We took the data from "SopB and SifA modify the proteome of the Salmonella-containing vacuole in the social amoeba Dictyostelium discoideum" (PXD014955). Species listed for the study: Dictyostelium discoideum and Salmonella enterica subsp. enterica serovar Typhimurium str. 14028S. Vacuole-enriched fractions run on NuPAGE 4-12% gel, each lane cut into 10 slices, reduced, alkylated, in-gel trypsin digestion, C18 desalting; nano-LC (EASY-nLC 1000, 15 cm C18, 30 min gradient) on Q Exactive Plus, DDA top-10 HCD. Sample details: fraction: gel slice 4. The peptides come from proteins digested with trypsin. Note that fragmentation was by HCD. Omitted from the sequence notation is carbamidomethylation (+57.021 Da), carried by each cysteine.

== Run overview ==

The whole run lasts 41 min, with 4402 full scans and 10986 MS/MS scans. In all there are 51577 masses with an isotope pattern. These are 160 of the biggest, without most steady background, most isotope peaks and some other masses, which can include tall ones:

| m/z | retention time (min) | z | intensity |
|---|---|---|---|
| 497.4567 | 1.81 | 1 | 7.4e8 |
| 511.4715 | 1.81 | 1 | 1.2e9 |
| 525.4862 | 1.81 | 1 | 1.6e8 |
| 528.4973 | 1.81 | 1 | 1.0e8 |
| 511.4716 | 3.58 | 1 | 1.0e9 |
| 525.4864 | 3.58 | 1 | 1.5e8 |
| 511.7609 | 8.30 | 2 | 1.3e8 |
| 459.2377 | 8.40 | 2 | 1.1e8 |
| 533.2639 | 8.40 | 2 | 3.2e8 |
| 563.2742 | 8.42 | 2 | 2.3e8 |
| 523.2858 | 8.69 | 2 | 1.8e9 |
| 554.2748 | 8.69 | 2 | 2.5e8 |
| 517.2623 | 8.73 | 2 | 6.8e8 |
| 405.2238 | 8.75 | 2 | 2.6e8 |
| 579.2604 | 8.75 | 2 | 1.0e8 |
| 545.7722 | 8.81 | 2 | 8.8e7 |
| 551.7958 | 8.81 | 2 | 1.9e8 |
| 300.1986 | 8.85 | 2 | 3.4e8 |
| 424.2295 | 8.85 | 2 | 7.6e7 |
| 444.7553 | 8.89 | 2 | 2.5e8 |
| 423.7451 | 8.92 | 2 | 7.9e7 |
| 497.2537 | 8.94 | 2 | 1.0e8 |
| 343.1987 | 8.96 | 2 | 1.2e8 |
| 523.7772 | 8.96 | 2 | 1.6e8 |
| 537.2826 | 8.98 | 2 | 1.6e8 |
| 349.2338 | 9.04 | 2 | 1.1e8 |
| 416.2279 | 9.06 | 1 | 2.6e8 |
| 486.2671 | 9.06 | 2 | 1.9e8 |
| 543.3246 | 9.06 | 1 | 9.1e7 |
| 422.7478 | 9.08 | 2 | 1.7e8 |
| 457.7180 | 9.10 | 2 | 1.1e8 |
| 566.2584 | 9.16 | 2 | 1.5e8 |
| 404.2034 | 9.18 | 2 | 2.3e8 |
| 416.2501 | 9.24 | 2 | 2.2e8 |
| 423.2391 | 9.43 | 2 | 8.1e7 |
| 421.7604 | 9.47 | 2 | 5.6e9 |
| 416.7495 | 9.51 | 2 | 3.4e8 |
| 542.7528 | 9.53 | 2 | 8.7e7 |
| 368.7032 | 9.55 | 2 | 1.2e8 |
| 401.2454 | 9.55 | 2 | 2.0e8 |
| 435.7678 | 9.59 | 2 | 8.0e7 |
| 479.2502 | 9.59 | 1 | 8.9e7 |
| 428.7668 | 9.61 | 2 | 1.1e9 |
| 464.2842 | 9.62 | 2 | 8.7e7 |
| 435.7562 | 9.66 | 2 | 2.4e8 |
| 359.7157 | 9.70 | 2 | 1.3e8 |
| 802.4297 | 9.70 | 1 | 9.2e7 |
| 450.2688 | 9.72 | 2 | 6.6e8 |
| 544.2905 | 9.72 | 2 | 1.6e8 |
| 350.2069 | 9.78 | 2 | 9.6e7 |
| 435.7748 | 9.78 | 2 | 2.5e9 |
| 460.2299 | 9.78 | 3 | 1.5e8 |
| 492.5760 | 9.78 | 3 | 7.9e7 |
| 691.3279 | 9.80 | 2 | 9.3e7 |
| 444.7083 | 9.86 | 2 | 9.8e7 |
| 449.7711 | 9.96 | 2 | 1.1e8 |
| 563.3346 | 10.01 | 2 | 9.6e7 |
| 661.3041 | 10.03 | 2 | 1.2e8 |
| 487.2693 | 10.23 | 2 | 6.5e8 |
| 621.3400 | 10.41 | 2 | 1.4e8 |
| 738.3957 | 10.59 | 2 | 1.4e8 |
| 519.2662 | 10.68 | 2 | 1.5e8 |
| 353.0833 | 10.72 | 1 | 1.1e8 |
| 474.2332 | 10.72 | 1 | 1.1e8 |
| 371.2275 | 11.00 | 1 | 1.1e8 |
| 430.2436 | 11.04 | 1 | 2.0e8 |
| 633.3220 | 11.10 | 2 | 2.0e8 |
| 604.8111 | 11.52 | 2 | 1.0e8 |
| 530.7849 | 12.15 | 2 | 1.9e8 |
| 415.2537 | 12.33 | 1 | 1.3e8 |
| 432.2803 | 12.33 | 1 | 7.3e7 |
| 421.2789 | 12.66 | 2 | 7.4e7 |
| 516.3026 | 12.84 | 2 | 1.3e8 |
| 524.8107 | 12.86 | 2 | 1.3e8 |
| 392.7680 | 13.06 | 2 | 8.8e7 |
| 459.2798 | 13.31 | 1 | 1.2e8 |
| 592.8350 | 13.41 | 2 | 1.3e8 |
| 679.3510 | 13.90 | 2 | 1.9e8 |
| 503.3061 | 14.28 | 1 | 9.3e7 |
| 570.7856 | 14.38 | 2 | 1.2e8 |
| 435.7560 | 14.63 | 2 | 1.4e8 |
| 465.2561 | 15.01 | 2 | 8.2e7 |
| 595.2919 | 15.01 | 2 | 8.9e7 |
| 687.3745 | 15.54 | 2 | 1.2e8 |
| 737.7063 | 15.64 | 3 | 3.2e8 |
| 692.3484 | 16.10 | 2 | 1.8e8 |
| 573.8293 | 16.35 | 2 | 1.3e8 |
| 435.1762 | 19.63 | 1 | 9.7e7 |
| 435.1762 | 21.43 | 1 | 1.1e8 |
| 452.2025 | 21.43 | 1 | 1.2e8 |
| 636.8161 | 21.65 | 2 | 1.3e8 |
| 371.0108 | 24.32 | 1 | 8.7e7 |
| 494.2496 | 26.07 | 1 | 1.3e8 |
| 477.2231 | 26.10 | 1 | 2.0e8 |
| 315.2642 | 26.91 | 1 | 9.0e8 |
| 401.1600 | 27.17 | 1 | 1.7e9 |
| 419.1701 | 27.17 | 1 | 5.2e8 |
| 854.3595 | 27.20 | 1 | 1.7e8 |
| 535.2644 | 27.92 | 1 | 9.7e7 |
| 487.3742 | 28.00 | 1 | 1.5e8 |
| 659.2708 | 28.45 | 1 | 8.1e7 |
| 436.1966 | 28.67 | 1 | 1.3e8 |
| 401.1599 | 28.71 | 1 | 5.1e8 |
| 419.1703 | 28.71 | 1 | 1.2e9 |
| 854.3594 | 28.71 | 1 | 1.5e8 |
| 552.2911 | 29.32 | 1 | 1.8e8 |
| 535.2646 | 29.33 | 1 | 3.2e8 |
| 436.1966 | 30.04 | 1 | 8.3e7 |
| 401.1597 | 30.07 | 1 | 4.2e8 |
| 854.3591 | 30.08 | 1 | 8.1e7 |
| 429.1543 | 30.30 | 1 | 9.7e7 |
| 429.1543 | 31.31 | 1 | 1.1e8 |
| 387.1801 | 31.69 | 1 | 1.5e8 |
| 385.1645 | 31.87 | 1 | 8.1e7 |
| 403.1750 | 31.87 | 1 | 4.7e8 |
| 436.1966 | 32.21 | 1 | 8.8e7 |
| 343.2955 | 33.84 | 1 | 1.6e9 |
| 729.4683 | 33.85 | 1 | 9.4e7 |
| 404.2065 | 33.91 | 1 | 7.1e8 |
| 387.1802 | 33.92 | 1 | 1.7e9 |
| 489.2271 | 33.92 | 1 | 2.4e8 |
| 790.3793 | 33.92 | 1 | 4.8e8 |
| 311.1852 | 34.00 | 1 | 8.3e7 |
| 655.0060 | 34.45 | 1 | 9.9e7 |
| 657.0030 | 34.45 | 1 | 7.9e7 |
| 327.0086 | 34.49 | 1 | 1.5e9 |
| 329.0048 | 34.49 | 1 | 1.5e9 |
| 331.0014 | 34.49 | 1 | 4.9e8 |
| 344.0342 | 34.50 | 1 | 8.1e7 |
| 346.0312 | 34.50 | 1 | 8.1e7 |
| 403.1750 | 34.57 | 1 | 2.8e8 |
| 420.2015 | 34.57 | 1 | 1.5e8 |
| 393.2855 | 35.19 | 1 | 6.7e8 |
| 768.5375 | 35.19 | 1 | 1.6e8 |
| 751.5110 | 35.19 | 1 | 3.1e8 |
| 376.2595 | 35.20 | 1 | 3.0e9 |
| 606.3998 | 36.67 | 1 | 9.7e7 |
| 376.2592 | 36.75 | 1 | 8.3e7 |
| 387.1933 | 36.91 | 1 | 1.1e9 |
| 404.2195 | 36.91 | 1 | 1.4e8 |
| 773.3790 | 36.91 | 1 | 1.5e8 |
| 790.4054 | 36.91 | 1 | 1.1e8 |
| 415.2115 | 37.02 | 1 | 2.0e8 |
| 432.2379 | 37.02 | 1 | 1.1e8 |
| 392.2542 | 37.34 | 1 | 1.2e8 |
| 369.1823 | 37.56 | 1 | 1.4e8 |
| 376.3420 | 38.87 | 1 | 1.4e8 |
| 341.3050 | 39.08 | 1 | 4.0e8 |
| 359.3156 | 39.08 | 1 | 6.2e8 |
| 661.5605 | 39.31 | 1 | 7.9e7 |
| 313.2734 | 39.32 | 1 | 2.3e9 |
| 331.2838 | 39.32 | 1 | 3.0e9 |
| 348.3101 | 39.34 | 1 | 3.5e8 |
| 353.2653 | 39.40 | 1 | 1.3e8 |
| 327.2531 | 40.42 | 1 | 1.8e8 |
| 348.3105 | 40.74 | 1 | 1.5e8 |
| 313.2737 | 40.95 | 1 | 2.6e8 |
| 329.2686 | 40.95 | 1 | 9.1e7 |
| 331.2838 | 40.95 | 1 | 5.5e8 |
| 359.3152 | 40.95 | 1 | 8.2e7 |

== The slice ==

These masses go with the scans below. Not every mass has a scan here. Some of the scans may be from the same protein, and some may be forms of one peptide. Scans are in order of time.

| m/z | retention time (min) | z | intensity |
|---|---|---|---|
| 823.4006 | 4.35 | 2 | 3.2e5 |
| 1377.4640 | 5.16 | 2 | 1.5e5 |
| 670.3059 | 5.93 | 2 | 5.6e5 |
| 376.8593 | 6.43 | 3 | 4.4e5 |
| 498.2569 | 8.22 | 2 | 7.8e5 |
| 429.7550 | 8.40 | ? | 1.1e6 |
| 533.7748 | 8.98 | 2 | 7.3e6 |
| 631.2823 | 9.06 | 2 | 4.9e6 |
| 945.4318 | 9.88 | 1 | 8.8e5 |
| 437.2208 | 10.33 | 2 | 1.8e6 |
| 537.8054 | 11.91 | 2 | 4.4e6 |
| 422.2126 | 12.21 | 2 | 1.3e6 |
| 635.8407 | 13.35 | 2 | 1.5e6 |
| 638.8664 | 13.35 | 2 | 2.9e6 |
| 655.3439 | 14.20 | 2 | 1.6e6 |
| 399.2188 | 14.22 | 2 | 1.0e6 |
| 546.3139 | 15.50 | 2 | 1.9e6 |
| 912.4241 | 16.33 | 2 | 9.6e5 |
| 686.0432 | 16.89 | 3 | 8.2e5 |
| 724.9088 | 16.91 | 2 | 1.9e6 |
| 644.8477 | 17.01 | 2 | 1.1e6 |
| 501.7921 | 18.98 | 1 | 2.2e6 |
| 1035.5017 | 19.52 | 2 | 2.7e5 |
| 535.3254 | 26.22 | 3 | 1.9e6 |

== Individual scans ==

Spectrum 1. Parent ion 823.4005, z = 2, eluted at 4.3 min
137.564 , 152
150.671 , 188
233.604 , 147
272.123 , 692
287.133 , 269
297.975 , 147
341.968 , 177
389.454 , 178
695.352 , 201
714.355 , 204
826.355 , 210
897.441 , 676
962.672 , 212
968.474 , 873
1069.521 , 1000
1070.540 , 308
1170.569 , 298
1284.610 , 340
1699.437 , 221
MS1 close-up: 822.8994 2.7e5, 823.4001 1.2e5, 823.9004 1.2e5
Putative peptide: TSTANTTATTTTTASSK selected as M+1 (strong)
Source protein: Uncharacterized protein DDB_G0289357 (DDB_G0289357, Q54HM2)
Fragment matches: y7 at 695.352, y9 at 897.441, y10 at 968.474, y11 at 1069.521, y12 at 1170.569, y13 at 1284.610, b3-H2O at 272.123, internal-TAN at 287.133

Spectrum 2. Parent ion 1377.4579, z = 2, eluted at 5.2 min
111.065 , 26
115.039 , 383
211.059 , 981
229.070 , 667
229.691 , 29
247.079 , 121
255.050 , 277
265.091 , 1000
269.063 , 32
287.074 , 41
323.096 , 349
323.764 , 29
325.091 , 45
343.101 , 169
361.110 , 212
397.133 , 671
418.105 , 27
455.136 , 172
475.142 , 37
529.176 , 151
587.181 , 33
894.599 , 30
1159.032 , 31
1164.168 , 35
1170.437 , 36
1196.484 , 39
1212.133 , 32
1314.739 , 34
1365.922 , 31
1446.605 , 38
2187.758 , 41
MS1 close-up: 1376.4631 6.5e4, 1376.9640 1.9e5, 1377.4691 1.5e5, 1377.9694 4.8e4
Putative peptide: not identified

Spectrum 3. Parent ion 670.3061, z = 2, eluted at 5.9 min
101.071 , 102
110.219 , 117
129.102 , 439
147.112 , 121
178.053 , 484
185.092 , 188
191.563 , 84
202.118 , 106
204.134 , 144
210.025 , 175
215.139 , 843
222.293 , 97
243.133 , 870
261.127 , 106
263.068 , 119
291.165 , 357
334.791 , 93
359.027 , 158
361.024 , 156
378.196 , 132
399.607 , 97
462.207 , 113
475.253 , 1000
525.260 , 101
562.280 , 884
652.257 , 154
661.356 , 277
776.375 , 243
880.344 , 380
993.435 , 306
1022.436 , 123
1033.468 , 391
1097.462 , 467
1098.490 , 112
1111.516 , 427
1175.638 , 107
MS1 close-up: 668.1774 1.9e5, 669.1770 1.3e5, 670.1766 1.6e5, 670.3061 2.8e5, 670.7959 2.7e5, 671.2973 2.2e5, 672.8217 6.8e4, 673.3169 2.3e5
Putative peptide: LESSM(ox)DVSPSSGK (very strong)
Source protein: Uncharacterized protein DDB_G0289357 (DDB_G0289357, Q54HM2)
Fragment matches: y1 at 147.112, y2 at 204.134, y3 at 291.165, y4 at 378.196, y5 at 475.253, y6 at 562.280, y8 at 776.375, y9²⁺ at 462.207, y11 at 1097.462, b2 at 243.133, y1-H2O at 129.102, y11-CH4SO at 1033.468, a2 at 215.139, internal-SP at 185.092, internal-M(ox)D at 263.068

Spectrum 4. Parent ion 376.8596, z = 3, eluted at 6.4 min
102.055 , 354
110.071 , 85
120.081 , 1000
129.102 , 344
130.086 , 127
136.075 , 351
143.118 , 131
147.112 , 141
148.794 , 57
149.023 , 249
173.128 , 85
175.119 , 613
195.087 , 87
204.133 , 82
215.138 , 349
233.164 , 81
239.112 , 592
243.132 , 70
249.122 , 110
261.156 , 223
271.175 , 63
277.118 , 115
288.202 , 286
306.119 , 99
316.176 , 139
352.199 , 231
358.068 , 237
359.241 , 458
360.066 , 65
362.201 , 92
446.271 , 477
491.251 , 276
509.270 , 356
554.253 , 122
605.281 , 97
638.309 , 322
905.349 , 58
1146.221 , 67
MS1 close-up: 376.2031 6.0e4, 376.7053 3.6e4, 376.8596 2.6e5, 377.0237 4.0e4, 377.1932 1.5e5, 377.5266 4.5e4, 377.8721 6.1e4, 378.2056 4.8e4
Putative peptide: THISDESALR (very strong)
Source protein: Alpha-protein kinase vwkA (vwkA, Q6B9X6)
Fragment matches: y1 at 175.119, y2 at 288.202, y3 at 359.241, y4 at 446.271, b2 at 239.112, b3 at 352.199, b5 at 554.253, y2-NH3 at 271.175, Imm-E at 102.055, Imm-H at 110.071

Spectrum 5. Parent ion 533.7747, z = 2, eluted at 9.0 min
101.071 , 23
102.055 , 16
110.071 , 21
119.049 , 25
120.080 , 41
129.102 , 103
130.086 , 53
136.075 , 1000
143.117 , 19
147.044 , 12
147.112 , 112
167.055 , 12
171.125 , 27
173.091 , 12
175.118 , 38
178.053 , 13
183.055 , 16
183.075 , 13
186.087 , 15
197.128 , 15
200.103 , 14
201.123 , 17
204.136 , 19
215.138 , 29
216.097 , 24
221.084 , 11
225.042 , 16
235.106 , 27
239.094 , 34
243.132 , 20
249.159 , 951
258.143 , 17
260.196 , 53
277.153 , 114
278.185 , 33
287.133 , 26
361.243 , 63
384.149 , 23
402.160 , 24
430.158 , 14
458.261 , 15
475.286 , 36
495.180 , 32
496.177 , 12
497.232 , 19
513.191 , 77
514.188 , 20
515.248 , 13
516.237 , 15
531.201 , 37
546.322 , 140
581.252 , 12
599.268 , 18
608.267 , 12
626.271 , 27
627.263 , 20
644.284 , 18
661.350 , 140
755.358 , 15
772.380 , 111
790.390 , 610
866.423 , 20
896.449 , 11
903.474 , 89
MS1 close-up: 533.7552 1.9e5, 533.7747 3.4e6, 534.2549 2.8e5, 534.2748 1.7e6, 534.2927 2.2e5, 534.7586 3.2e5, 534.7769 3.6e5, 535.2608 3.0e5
Putative peptide: YIEDANTLK (very strong)
Source protein: Acyl-coenzyme A oxidase (DDB_G0276065, Q75JL8)
Fragment matches: y1 at 147.112, y2 at 260.196, y3 at 361.243, y4 at 475.286, y5 at 546.322, y6 at 661.350, y7 at 790.390, y8 at 903.474, b2 at 277.153, y1-H2O at 129.102, y1-NH3 at 130.086, y4-NH3 at 458.261, y7-H2O at 772.380, a2 at 249.159, internal-AN at 186.087, internal-TL-H2O at 197.128, internal-TL at 215.138, internal-NT at 216.097, internal-IE at 243.132, internal-ANT at 287.133, internal-DANT at 402.160, internal-EDAN at 430.158, Imm-E at 102.055, Imm-Y at 136.075

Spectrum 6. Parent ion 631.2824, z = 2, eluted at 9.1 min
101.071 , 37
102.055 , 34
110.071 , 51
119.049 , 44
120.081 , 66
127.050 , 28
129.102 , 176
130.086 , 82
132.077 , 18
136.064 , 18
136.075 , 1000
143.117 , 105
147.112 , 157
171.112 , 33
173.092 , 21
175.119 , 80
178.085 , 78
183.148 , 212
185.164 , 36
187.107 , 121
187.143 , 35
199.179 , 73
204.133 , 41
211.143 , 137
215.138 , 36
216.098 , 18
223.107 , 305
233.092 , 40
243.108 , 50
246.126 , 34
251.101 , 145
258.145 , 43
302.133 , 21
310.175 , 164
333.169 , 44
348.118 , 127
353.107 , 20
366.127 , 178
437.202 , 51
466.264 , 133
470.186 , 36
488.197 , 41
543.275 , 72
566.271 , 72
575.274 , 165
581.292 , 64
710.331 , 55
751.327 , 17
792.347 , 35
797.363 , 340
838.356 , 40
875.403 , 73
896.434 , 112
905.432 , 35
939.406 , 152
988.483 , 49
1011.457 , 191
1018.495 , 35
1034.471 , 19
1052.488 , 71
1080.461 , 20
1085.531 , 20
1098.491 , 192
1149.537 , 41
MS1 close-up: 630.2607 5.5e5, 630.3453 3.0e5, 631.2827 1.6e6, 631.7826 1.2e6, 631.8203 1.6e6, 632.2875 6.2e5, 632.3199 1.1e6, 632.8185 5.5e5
Putative peptide: YSDVSEDGVYK (very strong)
Source protein: Acyl-coenzyme A oxidase (DDB_G0276065, Q75JL8)
Fragment matches: y1 at 147.112, y2 at 310.175, y4 at 466.264, y5 at 581.292, y6 at 710.331, y7 at 797.363, y8 at 896.434, y9 at 1011.457, y10 at 1098.491, b2 at 251.101, b3 at 366.127, y1-H2O at 129.102, y1-NH3 at 130.086, b2-H2O at 233.092, b3-H2O at 348.118, a2 at 223.107, internal-VS at 187.107, internal-SDV at 302.133, Imm-E at 102.055, Imm-Y at 136.075

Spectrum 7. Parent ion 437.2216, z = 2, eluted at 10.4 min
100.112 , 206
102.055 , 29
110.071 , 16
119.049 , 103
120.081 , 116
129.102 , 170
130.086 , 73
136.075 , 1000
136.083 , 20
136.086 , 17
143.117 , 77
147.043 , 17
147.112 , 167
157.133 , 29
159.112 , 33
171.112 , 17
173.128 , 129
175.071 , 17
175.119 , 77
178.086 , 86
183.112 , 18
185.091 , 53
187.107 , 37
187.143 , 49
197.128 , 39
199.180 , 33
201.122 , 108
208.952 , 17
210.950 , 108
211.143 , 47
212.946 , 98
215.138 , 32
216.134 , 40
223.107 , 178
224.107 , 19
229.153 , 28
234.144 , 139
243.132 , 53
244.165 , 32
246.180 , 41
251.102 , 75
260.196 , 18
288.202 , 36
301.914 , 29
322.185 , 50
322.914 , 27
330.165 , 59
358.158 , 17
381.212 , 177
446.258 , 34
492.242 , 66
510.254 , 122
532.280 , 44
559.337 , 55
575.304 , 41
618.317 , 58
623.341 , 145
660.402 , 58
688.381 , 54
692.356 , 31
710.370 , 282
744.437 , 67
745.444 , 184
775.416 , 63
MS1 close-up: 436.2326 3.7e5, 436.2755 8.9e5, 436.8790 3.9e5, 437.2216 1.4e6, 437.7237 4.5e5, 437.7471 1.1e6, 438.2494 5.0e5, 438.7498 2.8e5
Putative peptide: YSIEFSK (very strong)
Source protein: Attractin/MKLN-like beta-propeller domain-containing protein (DDB_G0281425, Q54TZ4)
Fragment matches: y1 at 147.112, y2 at 234.144, y3 at 381.212, y4 at 510.254, y5 at 623.341, y6 at 710.370, b2 at 251.102, y1-H2O at 129.102, y1-NH3 at 130.086, y2-H2O at 216.134, y4-H2O at 492.242, y6-H2O at 692.356, a2 at 223.107, internal-SI-CO at 173.128, internal-SI-H2O at 183.112, internal-SI at 201.122, internal-IE-CO at 215.138, internal-IE at 243.132, internal-SIE at 330.165, Imm-E at 102.055, Imm-F at 120.081, Imm-Y at 136.075

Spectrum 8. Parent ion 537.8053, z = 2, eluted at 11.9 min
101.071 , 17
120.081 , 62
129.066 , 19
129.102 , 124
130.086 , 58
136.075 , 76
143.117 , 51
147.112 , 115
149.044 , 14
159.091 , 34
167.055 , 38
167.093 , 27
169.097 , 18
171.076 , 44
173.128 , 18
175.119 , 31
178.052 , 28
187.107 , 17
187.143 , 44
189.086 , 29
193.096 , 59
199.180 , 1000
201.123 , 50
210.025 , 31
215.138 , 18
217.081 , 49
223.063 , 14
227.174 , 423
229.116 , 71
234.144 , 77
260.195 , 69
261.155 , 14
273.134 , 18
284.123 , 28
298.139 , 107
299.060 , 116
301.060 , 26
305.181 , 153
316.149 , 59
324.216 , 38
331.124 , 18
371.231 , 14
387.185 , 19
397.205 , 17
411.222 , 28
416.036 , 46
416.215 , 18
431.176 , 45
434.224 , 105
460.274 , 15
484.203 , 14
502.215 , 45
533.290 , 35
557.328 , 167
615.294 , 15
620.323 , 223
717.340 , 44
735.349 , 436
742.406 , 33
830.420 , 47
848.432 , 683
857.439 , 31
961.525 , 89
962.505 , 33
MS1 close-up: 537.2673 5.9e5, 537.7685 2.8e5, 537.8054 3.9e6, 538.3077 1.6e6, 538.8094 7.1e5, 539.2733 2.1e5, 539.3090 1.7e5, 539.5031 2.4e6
Putative peptide: LLIDSVEASK (very strong)
Source protein: Acyl-coenzyme A oxidase (DDB_G0276065, Q75JL8)
Fragment matches: y1 at 147.112, y2 at 234.144, y3 at 305.181, y4 at 434.224, y5 at 533.290, y6 at 620.323, y7 at 735.349, y8 at 848.432, y9 at 961.525, b2 at 227.174, y1-H2O at 129.102, y1-NH3 at 130.086, y4-H2O at 416.215, y7-H2O at 717.340, y8-H2O at 830.420, a2 at 199.180, internal-SV-H2O at 169.097, internal-SV at 187.107, internal-ID-CO at 201.123, internal-ID at 229.116, internal-IDS-H2O at 298.139, internal-IDS at 316.149, internal-SVEA at 387.185, internal-DSVE at 431.176

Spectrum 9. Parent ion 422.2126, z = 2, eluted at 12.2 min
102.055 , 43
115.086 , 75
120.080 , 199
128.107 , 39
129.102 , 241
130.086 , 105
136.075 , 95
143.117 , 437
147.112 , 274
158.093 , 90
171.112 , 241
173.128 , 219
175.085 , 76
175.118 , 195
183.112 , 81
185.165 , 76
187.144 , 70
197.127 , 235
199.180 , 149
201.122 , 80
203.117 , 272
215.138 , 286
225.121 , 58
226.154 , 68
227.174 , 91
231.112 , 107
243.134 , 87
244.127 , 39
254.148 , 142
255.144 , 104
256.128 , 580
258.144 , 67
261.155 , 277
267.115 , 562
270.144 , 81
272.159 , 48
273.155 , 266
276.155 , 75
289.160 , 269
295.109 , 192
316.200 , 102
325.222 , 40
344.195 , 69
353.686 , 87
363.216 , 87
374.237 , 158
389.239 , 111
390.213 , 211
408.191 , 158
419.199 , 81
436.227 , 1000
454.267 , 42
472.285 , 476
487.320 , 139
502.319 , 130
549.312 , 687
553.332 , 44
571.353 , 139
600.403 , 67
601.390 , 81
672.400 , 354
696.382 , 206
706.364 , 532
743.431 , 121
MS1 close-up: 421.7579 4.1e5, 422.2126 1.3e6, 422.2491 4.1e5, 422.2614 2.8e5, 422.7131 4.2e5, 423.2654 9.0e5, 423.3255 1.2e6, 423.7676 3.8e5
Putative peptide: M(ox)FIFGGR (very strong)
Source protein: Attractin/MKLN-like beta-propeller domain-containing protein (DDB_G0281425, Q54TZ4)
Fragment matches: y1 at 175.118, y3 at 289.160, y4 at 436.227, y5 at 549.312, y6 at 696.382, b2 at 295.109, b3 at 408.191, y1-NH3 at 158.093, y4-NH3 at 419.199, b2-CH4SO at 231.112, b3-CH4SO at 344.195, a2 at 267.115, precursor-CH4SO²⁺ at 390.213, Imm-F at 120.080

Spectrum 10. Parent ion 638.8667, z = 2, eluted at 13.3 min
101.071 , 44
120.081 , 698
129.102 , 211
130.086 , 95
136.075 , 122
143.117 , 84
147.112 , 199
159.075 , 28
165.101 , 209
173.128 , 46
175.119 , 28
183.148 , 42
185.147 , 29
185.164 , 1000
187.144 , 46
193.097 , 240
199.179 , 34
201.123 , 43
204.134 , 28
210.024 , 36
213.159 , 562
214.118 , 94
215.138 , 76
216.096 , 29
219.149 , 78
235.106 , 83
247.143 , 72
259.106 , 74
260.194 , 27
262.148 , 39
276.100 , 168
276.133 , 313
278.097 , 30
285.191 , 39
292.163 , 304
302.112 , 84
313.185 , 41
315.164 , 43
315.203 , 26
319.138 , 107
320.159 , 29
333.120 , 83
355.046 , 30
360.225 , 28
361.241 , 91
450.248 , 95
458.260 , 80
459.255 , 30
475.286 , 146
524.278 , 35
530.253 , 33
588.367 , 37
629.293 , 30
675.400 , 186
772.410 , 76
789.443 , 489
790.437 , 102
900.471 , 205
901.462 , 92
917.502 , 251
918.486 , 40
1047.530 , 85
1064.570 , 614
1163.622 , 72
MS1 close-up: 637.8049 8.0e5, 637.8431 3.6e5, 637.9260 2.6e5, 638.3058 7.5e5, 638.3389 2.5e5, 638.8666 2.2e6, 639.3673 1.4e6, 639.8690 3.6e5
Putative peptide: IVFQNSINTLK (very strong)
Source protein: Acyl-coenzyme A oxidase (DDB_G0276065, Q75JL8)
Fragment matches: y1 at 147.112, y2 at 260.194, y3 at 361.241, y4 at 475.286, y5 at 588.367, y6 at 675.400, y7 at 789.443, y8 at 917.502, y8²⁺ at 459.255, y9 at 1064.570, y10 at 1163.622, b2 at 213.159, b3 at 360.225, y1-H2O at 129.102, y1-NH3 at 130.086, y4-NH3 at 458.260, y7-NH3 at 772.410, y8-NH3 at 900.471, y8-H2O²⁺ at 450.248, y9-NH3 at 1047.530, y9-NH3²⁺ at 524.278, a2 at 185.164, internal-SI-CO at 173.128, internal-TL-CO at 187.144, internal-SI at 201.123, internal-TL at 215.138, internal-NT at 216.096, internal-VF-CO at 219.149, internal-VF at 247.143, internal-FQ at 276.133, internal-NSI at 315.164, Imm-Q at 101.071, Imm-F at 120.081

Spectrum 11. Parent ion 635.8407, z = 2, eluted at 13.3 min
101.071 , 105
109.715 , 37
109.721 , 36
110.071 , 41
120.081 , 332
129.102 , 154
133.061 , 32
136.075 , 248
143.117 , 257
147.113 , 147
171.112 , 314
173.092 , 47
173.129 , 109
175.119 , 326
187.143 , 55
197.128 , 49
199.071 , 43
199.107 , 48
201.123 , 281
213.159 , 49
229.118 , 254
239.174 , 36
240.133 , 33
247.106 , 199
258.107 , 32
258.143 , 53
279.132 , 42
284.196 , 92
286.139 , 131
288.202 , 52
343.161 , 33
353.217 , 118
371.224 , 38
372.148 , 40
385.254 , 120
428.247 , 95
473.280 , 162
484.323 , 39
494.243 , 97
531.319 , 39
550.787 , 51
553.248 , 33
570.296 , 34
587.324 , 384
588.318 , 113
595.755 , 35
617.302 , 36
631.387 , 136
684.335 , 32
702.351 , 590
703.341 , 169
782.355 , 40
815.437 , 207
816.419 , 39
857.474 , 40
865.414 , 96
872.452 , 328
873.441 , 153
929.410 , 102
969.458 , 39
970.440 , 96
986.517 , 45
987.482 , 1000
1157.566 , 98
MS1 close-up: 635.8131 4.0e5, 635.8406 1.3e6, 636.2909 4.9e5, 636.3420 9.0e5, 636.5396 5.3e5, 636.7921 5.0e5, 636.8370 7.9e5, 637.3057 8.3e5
Putative peptide: LGLN(deam)GIDNGQIR (strong)
Source protein: Acyl-coenzyme A oxidase (DDB_G0276065, Q75JL8)
Fragment matches: y1 at 175.119, y2 at 288.202, y4 at 473.280, y5 at 587.324, y6 at 702.351, y7 at 815.437, y8 at 872.452, y9 at 987.482, y9²⁺ at 494.243, y10²⁺ at 550.787, b2 at 171.112, b3 at 284.196, y5-NH3 at 570.296, y6-H2O at 684.335, a2 at 143.117, internal-LN(deam)-CO at 201.123, internal-LN(deam) at 229.118, internal-GLN(deam) at 286.139, internal-IDN at 343.161, Imm-Q at 101.071

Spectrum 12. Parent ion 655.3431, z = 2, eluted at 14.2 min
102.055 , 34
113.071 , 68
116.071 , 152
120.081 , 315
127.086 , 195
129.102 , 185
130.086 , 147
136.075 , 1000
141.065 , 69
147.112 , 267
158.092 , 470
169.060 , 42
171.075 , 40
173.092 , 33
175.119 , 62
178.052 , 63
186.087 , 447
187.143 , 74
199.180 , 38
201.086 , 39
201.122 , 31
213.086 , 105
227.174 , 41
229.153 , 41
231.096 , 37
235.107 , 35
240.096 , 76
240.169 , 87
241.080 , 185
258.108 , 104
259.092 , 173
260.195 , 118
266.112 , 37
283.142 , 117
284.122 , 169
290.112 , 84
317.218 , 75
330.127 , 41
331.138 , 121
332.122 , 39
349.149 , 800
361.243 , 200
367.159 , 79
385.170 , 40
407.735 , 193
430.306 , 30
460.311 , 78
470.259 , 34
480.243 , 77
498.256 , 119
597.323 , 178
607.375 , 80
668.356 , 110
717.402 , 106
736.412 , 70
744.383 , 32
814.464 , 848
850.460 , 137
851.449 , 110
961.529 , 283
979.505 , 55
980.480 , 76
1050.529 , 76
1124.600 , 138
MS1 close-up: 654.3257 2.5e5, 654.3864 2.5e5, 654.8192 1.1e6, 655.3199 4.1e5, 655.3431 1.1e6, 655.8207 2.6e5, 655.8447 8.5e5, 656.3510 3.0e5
Putative peptide: NAYFPGETLVAK (very strong)
Source protein: Arrestin domain-containing protein A (adcA, Q54CH1)
Fragment matches: y1 at 147.112, y3 at 317.218, y4 at 430.306, y8 at 814.464, y8²⁺ at 407.735, y9 at 961.529, y10 at 1124.600, b2 at 186.087, b3 at 349.149, y1-H2O at 129.102, y1-NH3 at 130.086, y2-NH3 at 201.122, b2-NH3 at 169.060, b3-H2O at 331.138, b3-NH3 at 332.122, a2 at 158.092, internal-ET-H2O at 213.086, internal-ET at 231.096, internal-AY at 235.107, internal-PGE-H2O at 266.112, internal-PGE at 284.122, internal-PGET at 385.170, internal-PGETL at 498.256, internal-PGETLV at 597.323, Imm-E at 102.055, Imm-F at 120.081, Imm-Y at 136.075

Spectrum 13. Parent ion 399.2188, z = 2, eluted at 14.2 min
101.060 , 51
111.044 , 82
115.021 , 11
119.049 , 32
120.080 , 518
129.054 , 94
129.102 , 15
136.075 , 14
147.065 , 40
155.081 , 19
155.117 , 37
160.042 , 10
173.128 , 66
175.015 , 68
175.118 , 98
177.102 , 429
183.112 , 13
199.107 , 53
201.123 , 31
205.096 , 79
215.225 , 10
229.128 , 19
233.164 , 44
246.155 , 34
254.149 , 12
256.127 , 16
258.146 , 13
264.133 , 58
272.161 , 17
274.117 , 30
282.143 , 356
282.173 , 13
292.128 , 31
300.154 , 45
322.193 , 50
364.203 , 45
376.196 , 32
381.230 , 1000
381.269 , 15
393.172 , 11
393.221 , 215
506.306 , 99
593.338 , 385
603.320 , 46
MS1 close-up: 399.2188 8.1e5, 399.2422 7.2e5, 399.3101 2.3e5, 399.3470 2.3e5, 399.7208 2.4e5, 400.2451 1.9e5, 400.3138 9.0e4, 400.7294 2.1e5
Putative peptide: GFSLFAR (very strong)
Source protein: Arrestin domain-containing protein A (adcA, Q54CH1)
Fragment matches: y1 at 175.118, y2 at 246.155, y3 at 393.221, y4 at 506.306, y5 at 593.338, b2 at 205.096, b3 at 292.128, y2-NH3 at 229.128, y3-NH3 at 376.196, b3-H2O at 274.117, a2 at 177.102, a3 at 264.133, internal-SL-CO at 173.128, internal-SL-H2O at 183.112, internal-SL at 201.123, Imm-F at 120.080

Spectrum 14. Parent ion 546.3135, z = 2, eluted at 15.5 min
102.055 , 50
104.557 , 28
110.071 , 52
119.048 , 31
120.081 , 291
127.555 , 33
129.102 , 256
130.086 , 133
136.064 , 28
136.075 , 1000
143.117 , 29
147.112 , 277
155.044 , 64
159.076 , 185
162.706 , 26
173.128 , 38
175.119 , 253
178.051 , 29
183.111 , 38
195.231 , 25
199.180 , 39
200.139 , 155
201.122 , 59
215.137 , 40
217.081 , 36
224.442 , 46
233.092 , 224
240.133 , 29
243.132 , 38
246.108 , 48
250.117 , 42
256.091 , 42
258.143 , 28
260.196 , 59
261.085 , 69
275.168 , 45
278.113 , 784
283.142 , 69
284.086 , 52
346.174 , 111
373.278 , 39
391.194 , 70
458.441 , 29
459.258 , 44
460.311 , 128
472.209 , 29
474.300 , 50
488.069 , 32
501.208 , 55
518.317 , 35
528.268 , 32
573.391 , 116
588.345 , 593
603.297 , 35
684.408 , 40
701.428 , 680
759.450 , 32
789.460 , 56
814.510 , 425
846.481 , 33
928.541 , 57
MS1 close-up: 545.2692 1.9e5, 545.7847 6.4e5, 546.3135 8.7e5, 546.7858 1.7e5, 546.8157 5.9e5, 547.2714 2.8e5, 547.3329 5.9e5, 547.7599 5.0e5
Putative peptide: YNIINSVLR (very strong)
Source protein: Attractin/MKLN-like beta-propeller domain-containing protein (DDB_G0281425, Q54TZ4)
Fragment matches: y1 at 175.119, y4 at 474.300, y5 at 588.345, y6 at 701.428, y7 at 814.510, b2 at 278.113, b3 at 391.194, y6-NH3 at 684.408, b2-NH3 at 261.085, a2 at 250.117, Imm-Y at 136.075

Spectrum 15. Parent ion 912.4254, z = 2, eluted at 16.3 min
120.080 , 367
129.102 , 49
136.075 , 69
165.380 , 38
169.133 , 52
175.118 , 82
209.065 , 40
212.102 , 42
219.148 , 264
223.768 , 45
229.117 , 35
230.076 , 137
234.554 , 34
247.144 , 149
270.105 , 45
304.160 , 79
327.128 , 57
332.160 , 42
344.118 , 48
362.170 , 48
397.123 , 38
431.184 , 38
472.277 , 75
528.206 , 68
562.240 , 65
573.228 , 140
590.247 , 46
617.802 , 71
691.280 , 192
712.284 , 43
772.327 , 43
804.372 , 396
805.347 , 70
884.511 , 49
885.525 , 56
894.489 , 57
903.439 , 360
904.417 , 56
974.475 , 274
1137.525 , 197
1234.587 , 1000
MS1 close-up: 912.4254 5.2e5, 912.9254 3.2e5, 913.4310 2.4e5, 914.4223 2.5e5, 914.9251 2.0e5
Putative peptide: FVDNNPYAVLEEEER (very strong)
Source protein: Uncharacterized protein DDB_G0289357 (DDB_G0289357, Q54HM2)
Fragment matches: y1 at 175.118, y2 at 304.160, y4 at 562.240, y5 at 691.280, y6 at 804.372, y7 at 903.439, y8 at 974.475, y9 at 1137.525, y10 at 1234.587, y10²⁺ at 617.802, b2 at 247.144, b3 at 362.170, b5 at 590.247, b5-NH3 at 573.228, a2 at 219.148, internal-NP at 212.102, internal-DN at 230.076, internal-PYA at 332.160, internal-DNN at 344.118, Imm-F at 120.080, Imm-Y at 136.075

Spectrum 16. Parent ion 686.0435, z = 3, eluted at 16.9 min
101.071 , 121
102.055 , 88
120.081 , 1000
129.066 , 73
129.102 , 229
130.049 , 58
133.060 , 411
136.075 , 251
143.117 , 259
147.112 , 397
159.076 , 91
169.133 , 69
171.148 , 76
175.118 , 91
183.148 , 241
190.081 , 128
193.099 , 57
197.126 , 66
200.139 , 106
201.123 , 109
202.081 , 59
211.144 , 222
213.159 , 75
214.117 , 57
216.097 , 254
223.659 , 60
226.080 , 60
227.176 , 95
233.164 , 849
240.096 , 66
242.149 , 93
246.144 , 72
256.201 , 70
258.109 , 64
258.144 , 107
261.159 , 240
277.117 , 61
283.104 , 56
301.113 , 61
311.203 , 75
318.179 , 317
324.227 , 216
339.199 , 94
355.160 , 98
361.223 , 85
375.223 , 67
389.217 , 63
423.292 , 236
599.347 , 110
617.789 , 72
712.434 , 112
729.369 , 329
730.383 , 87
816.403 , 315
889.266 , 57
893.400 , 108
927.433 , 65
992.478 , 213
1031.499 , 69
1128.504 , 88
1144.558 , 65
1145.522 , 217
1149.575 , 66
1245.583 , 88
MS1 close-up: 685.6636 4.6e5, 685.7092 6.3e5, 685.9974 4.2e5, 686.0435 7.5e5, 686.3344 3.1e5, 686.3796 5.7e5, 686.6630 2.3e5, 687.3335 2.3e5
Putative peptide: FIGAPIIVVNSQSPEQVEK selected as M+1 (very strong)
Source protein: Probable 2-oxoadipate dehydrogenase complex component E1 homolog (odhA, Q54VG0)
Fragment matches: y1 at 147.112, y3 at 375.223, y6 at 729.369, y7 at 816.403, y9 at 1031.499, y10 at 1145.522, b2 at 261.159, b3 at 318.179, b4 at 389.217, b6 at 599.347, b7 at 712.434, y1-H2O at 129.102, y2-H2O at 258.144, y8-NH3 at 927.433, y10-NH3 at 1128.504, a2 at 233.164, a4 at 361.223, internal-GA at 129.066, internal-PI-CO at 183.148, internal-NS at 202.081, internal-PI at 211.144, internal-IV at 213.159, internal-VN at 214.117, internal-SQ at 216.097, internal-II at 227.176, internal-EQ-H2O at 240.096, internal-IGA at 242.149, internal-EQ at 258.109, internal-PII at 324.227, internal-IGAP at 339.199, internal-PEQ at 355.160, internal-PIIV at 423.292, Imm-Q at 101.071, Imm-E at 102.055, Imm-F at 120.081

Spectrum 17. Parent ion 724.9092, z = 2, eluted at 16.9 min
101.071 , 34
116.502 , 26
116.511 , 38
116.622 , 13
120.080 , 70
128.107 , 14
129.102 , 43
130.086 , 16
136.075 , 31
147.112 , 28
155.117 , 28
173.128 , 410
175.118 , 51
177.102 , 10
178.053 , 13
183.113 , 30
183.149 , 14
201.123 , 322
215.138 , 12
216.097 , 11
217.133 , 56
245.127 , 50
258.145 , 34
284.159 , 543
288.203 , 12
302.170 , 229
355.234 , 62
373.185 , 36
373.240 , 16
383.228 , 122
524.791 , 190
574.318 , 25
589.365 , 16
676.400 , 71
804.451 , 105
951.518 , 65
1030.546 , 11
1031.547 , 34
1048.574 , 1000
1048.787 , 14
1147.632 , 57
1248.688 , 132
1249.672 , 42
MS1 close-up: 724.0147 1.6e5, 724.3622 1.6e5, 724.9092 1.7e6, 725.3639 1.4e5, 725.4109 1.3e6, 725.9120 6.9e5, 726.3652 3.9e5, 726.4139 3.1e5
Putative peptide: TVTVPFQSTLSLR (very strong)
Source protein: Uncharacterized protein DDB_G0289357 (DDB_G0289357, Q54HM2)
Fragment matches: y1 at 175.118, y2 at 288.203, y5 at 589.365, y6 at 676.400, y7 at 804.451, y8 at 951.518, y9 at 1048.574, y9²⁺ at 524.791, y10 at 1147.632, y10²⁺ at 574.318, y11 at 1248.688, b2 at 201.123, b3 at 302.170, y9-NH3 at 1031.547, b2-H2O at 183.113, b3-H2O at 284.159, b4-H2O at 383.228, a2 at 173.128, internal-TL at 215.138, internal-QS at 216.097, internal-PF-CO at 217.133, internal-PF at 245.127, internal-PFQ at 373.185, Imm-Q at 101.071, Imm-F at 120.080

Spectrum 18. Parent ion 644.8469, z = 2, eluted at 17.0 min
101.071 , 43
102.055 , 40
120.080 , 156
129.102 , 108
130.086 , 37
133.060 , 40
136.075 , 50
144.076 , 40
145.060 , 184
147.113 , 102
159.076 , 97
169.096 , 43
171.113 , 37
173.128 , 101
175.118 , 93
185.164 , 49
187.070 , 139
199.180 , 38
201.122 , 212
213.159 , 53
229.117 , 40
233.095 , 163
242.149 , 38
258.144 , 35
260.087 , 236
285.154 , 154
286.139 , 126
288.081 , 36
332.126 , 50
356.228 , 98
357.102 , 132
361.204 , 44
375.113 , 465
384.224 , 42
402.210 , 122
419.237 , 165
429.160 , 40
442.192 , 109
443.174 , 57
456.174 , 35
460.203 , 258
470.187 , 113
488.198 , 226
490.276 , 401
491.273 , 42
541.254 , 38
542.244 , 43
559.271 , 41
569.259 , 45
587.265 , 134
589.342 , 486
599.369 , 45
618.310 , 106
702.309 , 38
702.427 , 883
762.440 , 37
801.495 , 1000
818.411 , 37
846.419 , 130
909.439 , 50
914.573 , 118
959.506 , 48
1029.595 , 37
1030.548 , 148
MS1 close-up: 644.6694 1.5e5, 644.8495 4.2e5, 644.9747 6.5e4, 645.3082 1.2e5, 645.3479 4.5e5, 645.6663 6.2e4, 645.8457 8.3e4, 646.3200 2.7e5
Putative peptide: SGDDIVIVAPFR (very strong)
Source protein: acetyl-CoA C-acyltransferase (DDB_G0274339, Q86IY4)
Fragment matches: y1 at 175.118, y3 at 419.237, y4 at 490.276, y5 at 589.342, y6 at 702.427, y7 at 801.495, y8 at 914.573, b2 at 145.060, b3 at 260.087, b4 at 375.113, b5 at 488.198, b6 at 587.265, y3-NH3 at 402.210, b4-H2O at 357.102, b5-H2O at 470.187, b6-H2O at 569.259, a5 at 460.203, a6 at 559.271, internal-AP at 169.096, internal-VA at 171.113, internal-IV-CO at 185.164, internal-DI-CO at 201.122, internal-IV at 213.159, internal-DI at 229.117, internal-GDD at 288.081, Imm-F at 120.080

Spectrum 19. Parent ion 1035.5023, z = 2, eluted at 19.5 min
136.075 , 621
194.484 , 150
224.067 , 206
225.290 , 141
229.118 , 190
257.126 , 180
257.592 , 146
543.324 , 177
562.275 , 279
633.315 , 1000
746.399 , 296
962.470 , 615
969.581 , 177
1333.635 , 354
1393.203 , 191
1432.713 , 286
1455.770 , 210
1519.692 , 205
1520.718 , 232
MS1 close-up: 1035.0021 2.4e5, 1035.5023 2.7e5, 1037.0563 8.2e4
Putative peptide: LDTGYSVEELSEIANDSVK selected as M+1 (strong)
Source protein: Probable 2-oxoadipate dehydrogenase complex component E1 homolog (odhA, Q54VG0)
Fragment matches: y5 at 562.275, y6 at 633.315, y7 at 746.399, y9 at 962.470, y12 at 1333.635, y13 at 1432.713, b2 at 229.118, Imm-Y at 136.075

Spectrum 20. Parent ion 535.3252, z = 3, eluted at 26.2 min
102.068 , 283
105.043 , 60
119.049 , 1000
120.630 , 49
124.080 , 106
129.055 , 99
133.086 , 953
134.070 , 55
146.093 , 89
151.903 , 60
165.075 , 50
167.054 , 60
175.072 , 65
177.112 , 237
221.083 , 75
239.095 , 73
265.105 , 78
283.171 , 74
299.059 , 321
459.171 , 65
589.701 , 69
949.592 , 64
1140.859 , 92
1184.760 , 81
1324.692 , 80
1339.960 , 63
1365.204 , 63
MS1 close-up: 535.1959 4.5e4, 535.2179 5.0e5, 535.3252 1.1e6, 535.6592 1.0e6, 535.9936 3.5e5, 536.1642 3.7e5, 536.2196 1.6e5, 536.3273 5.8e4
Putative peptide: unknown

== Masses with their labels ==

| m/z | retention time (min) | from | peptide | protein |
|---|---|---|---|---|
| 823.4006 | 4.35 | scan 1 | TSTANTTATTTTTASSK selected as M+1 | DDB_G0289357 |
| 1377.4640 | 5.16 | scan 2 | unknown | - |
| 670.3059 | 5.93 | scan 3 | LESSM(ox)DVSPSSGK | DDB_G0289357 |
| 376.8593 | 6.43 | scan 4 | THISDESALR | vwkA |
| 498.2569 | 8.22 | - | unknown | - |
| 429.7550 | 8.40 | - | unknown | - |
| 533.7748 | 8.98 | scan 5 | YIEDANTLK | Acyl-coenzyme A oxidase (Q75JL8) |
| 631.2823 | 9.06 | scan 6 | YSDVSEDGVYK | Acyl-coenzyme A oxidase (Q75JL8) |
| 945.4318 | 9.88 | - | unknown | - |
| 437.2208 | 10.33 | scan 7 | YSIEFSK | Attractin/MKLN-like beta-propeller domain-containing protein (Q54TZ4) |
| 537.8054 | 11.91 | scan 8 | LLIDSVEASK | Acyl-coenzyme A oxidase (Q75JL8) |
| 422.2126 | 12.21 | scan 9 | M(ox)FIFGGR | Attractin/MKLN-like beta-propeller domain-containing protein (Q54TZ4) |
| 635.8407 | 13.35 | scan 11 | LGLN(deam)GIDNGQIR | Acyl-coenzyme A oxidase (Q75JL8) |
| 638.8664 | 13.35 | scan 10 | IVFQNSINTLK | Acyl-coenzyme A oxidase (Q75JL8) |
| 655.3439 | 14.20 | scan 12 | NAYFPGETLVAK | adcA |
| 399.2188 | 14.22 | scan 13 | GFSLFAR | adcA |
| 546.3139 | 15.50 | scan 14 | YNIINSVLR | Attractin/MKLN-like beta-propeller domain-containing protein (Q54TZ4) |
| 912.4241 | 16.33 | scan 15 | FVDNNPYAVLEEEER | DDB_G0289357 |
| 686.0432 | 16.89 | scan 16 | FIGAPIIVVNSQSPEQVEK selected as M+1 | odhA |
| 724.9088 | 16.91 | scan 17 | TVTVPFQSTLSLR | DDB_G0289357 |
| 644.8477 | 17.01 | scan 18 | SGDDIVIVAPFR | acetyl-CoA C-acyltransferase (Q86IY4) |
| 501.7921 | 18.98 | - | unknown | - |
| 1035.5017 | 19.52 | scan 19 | LDTGYSVEELSEIANDSVK selected as M+1 | odhA |
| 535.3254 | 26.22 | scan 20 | unknown | - |

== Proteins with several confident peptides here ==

- Scans 1, 3, 15 and 17: 4 peptides of Uncharacterized protein DDB_G0289357 (DDB_G0289357, Q54HM2). These scans cover residues 228-240, 349-361, 389-403 and 483-499 of its 556 residues.
- Scans 5, 6, 8, 10 and 11: 5 peptides of Acyl-coenzyme A oxidase (DDB_G0276065, Q75JL8). These scans cover residues 46-55, 151-159, 258-269, 284-294 and 538-548 of its 628 residues.
- Scans 7, 9 and 14: 3 peptides of Attractin/MKLN-like beta-propeller domain-containing protein (DDB_G0281425, Q54TZ4). These scans cover residues 120-126, 317-323 and 370-378 of its 451 residues.
- Scans 12 and 13: 2 peptides of Arrestin domain-containing protein A (adcA, Q54CH1). These scans cover residues 326-337 and 480-486 of its 580 residues.
- Scans 16 and 19: 2 peptides of Probable 2-oxoadipate dehydrogenase complex component E1 homolog (odhA, Q54VG0). These scans cover residues 360-378 and 498-516 of its 900 residues.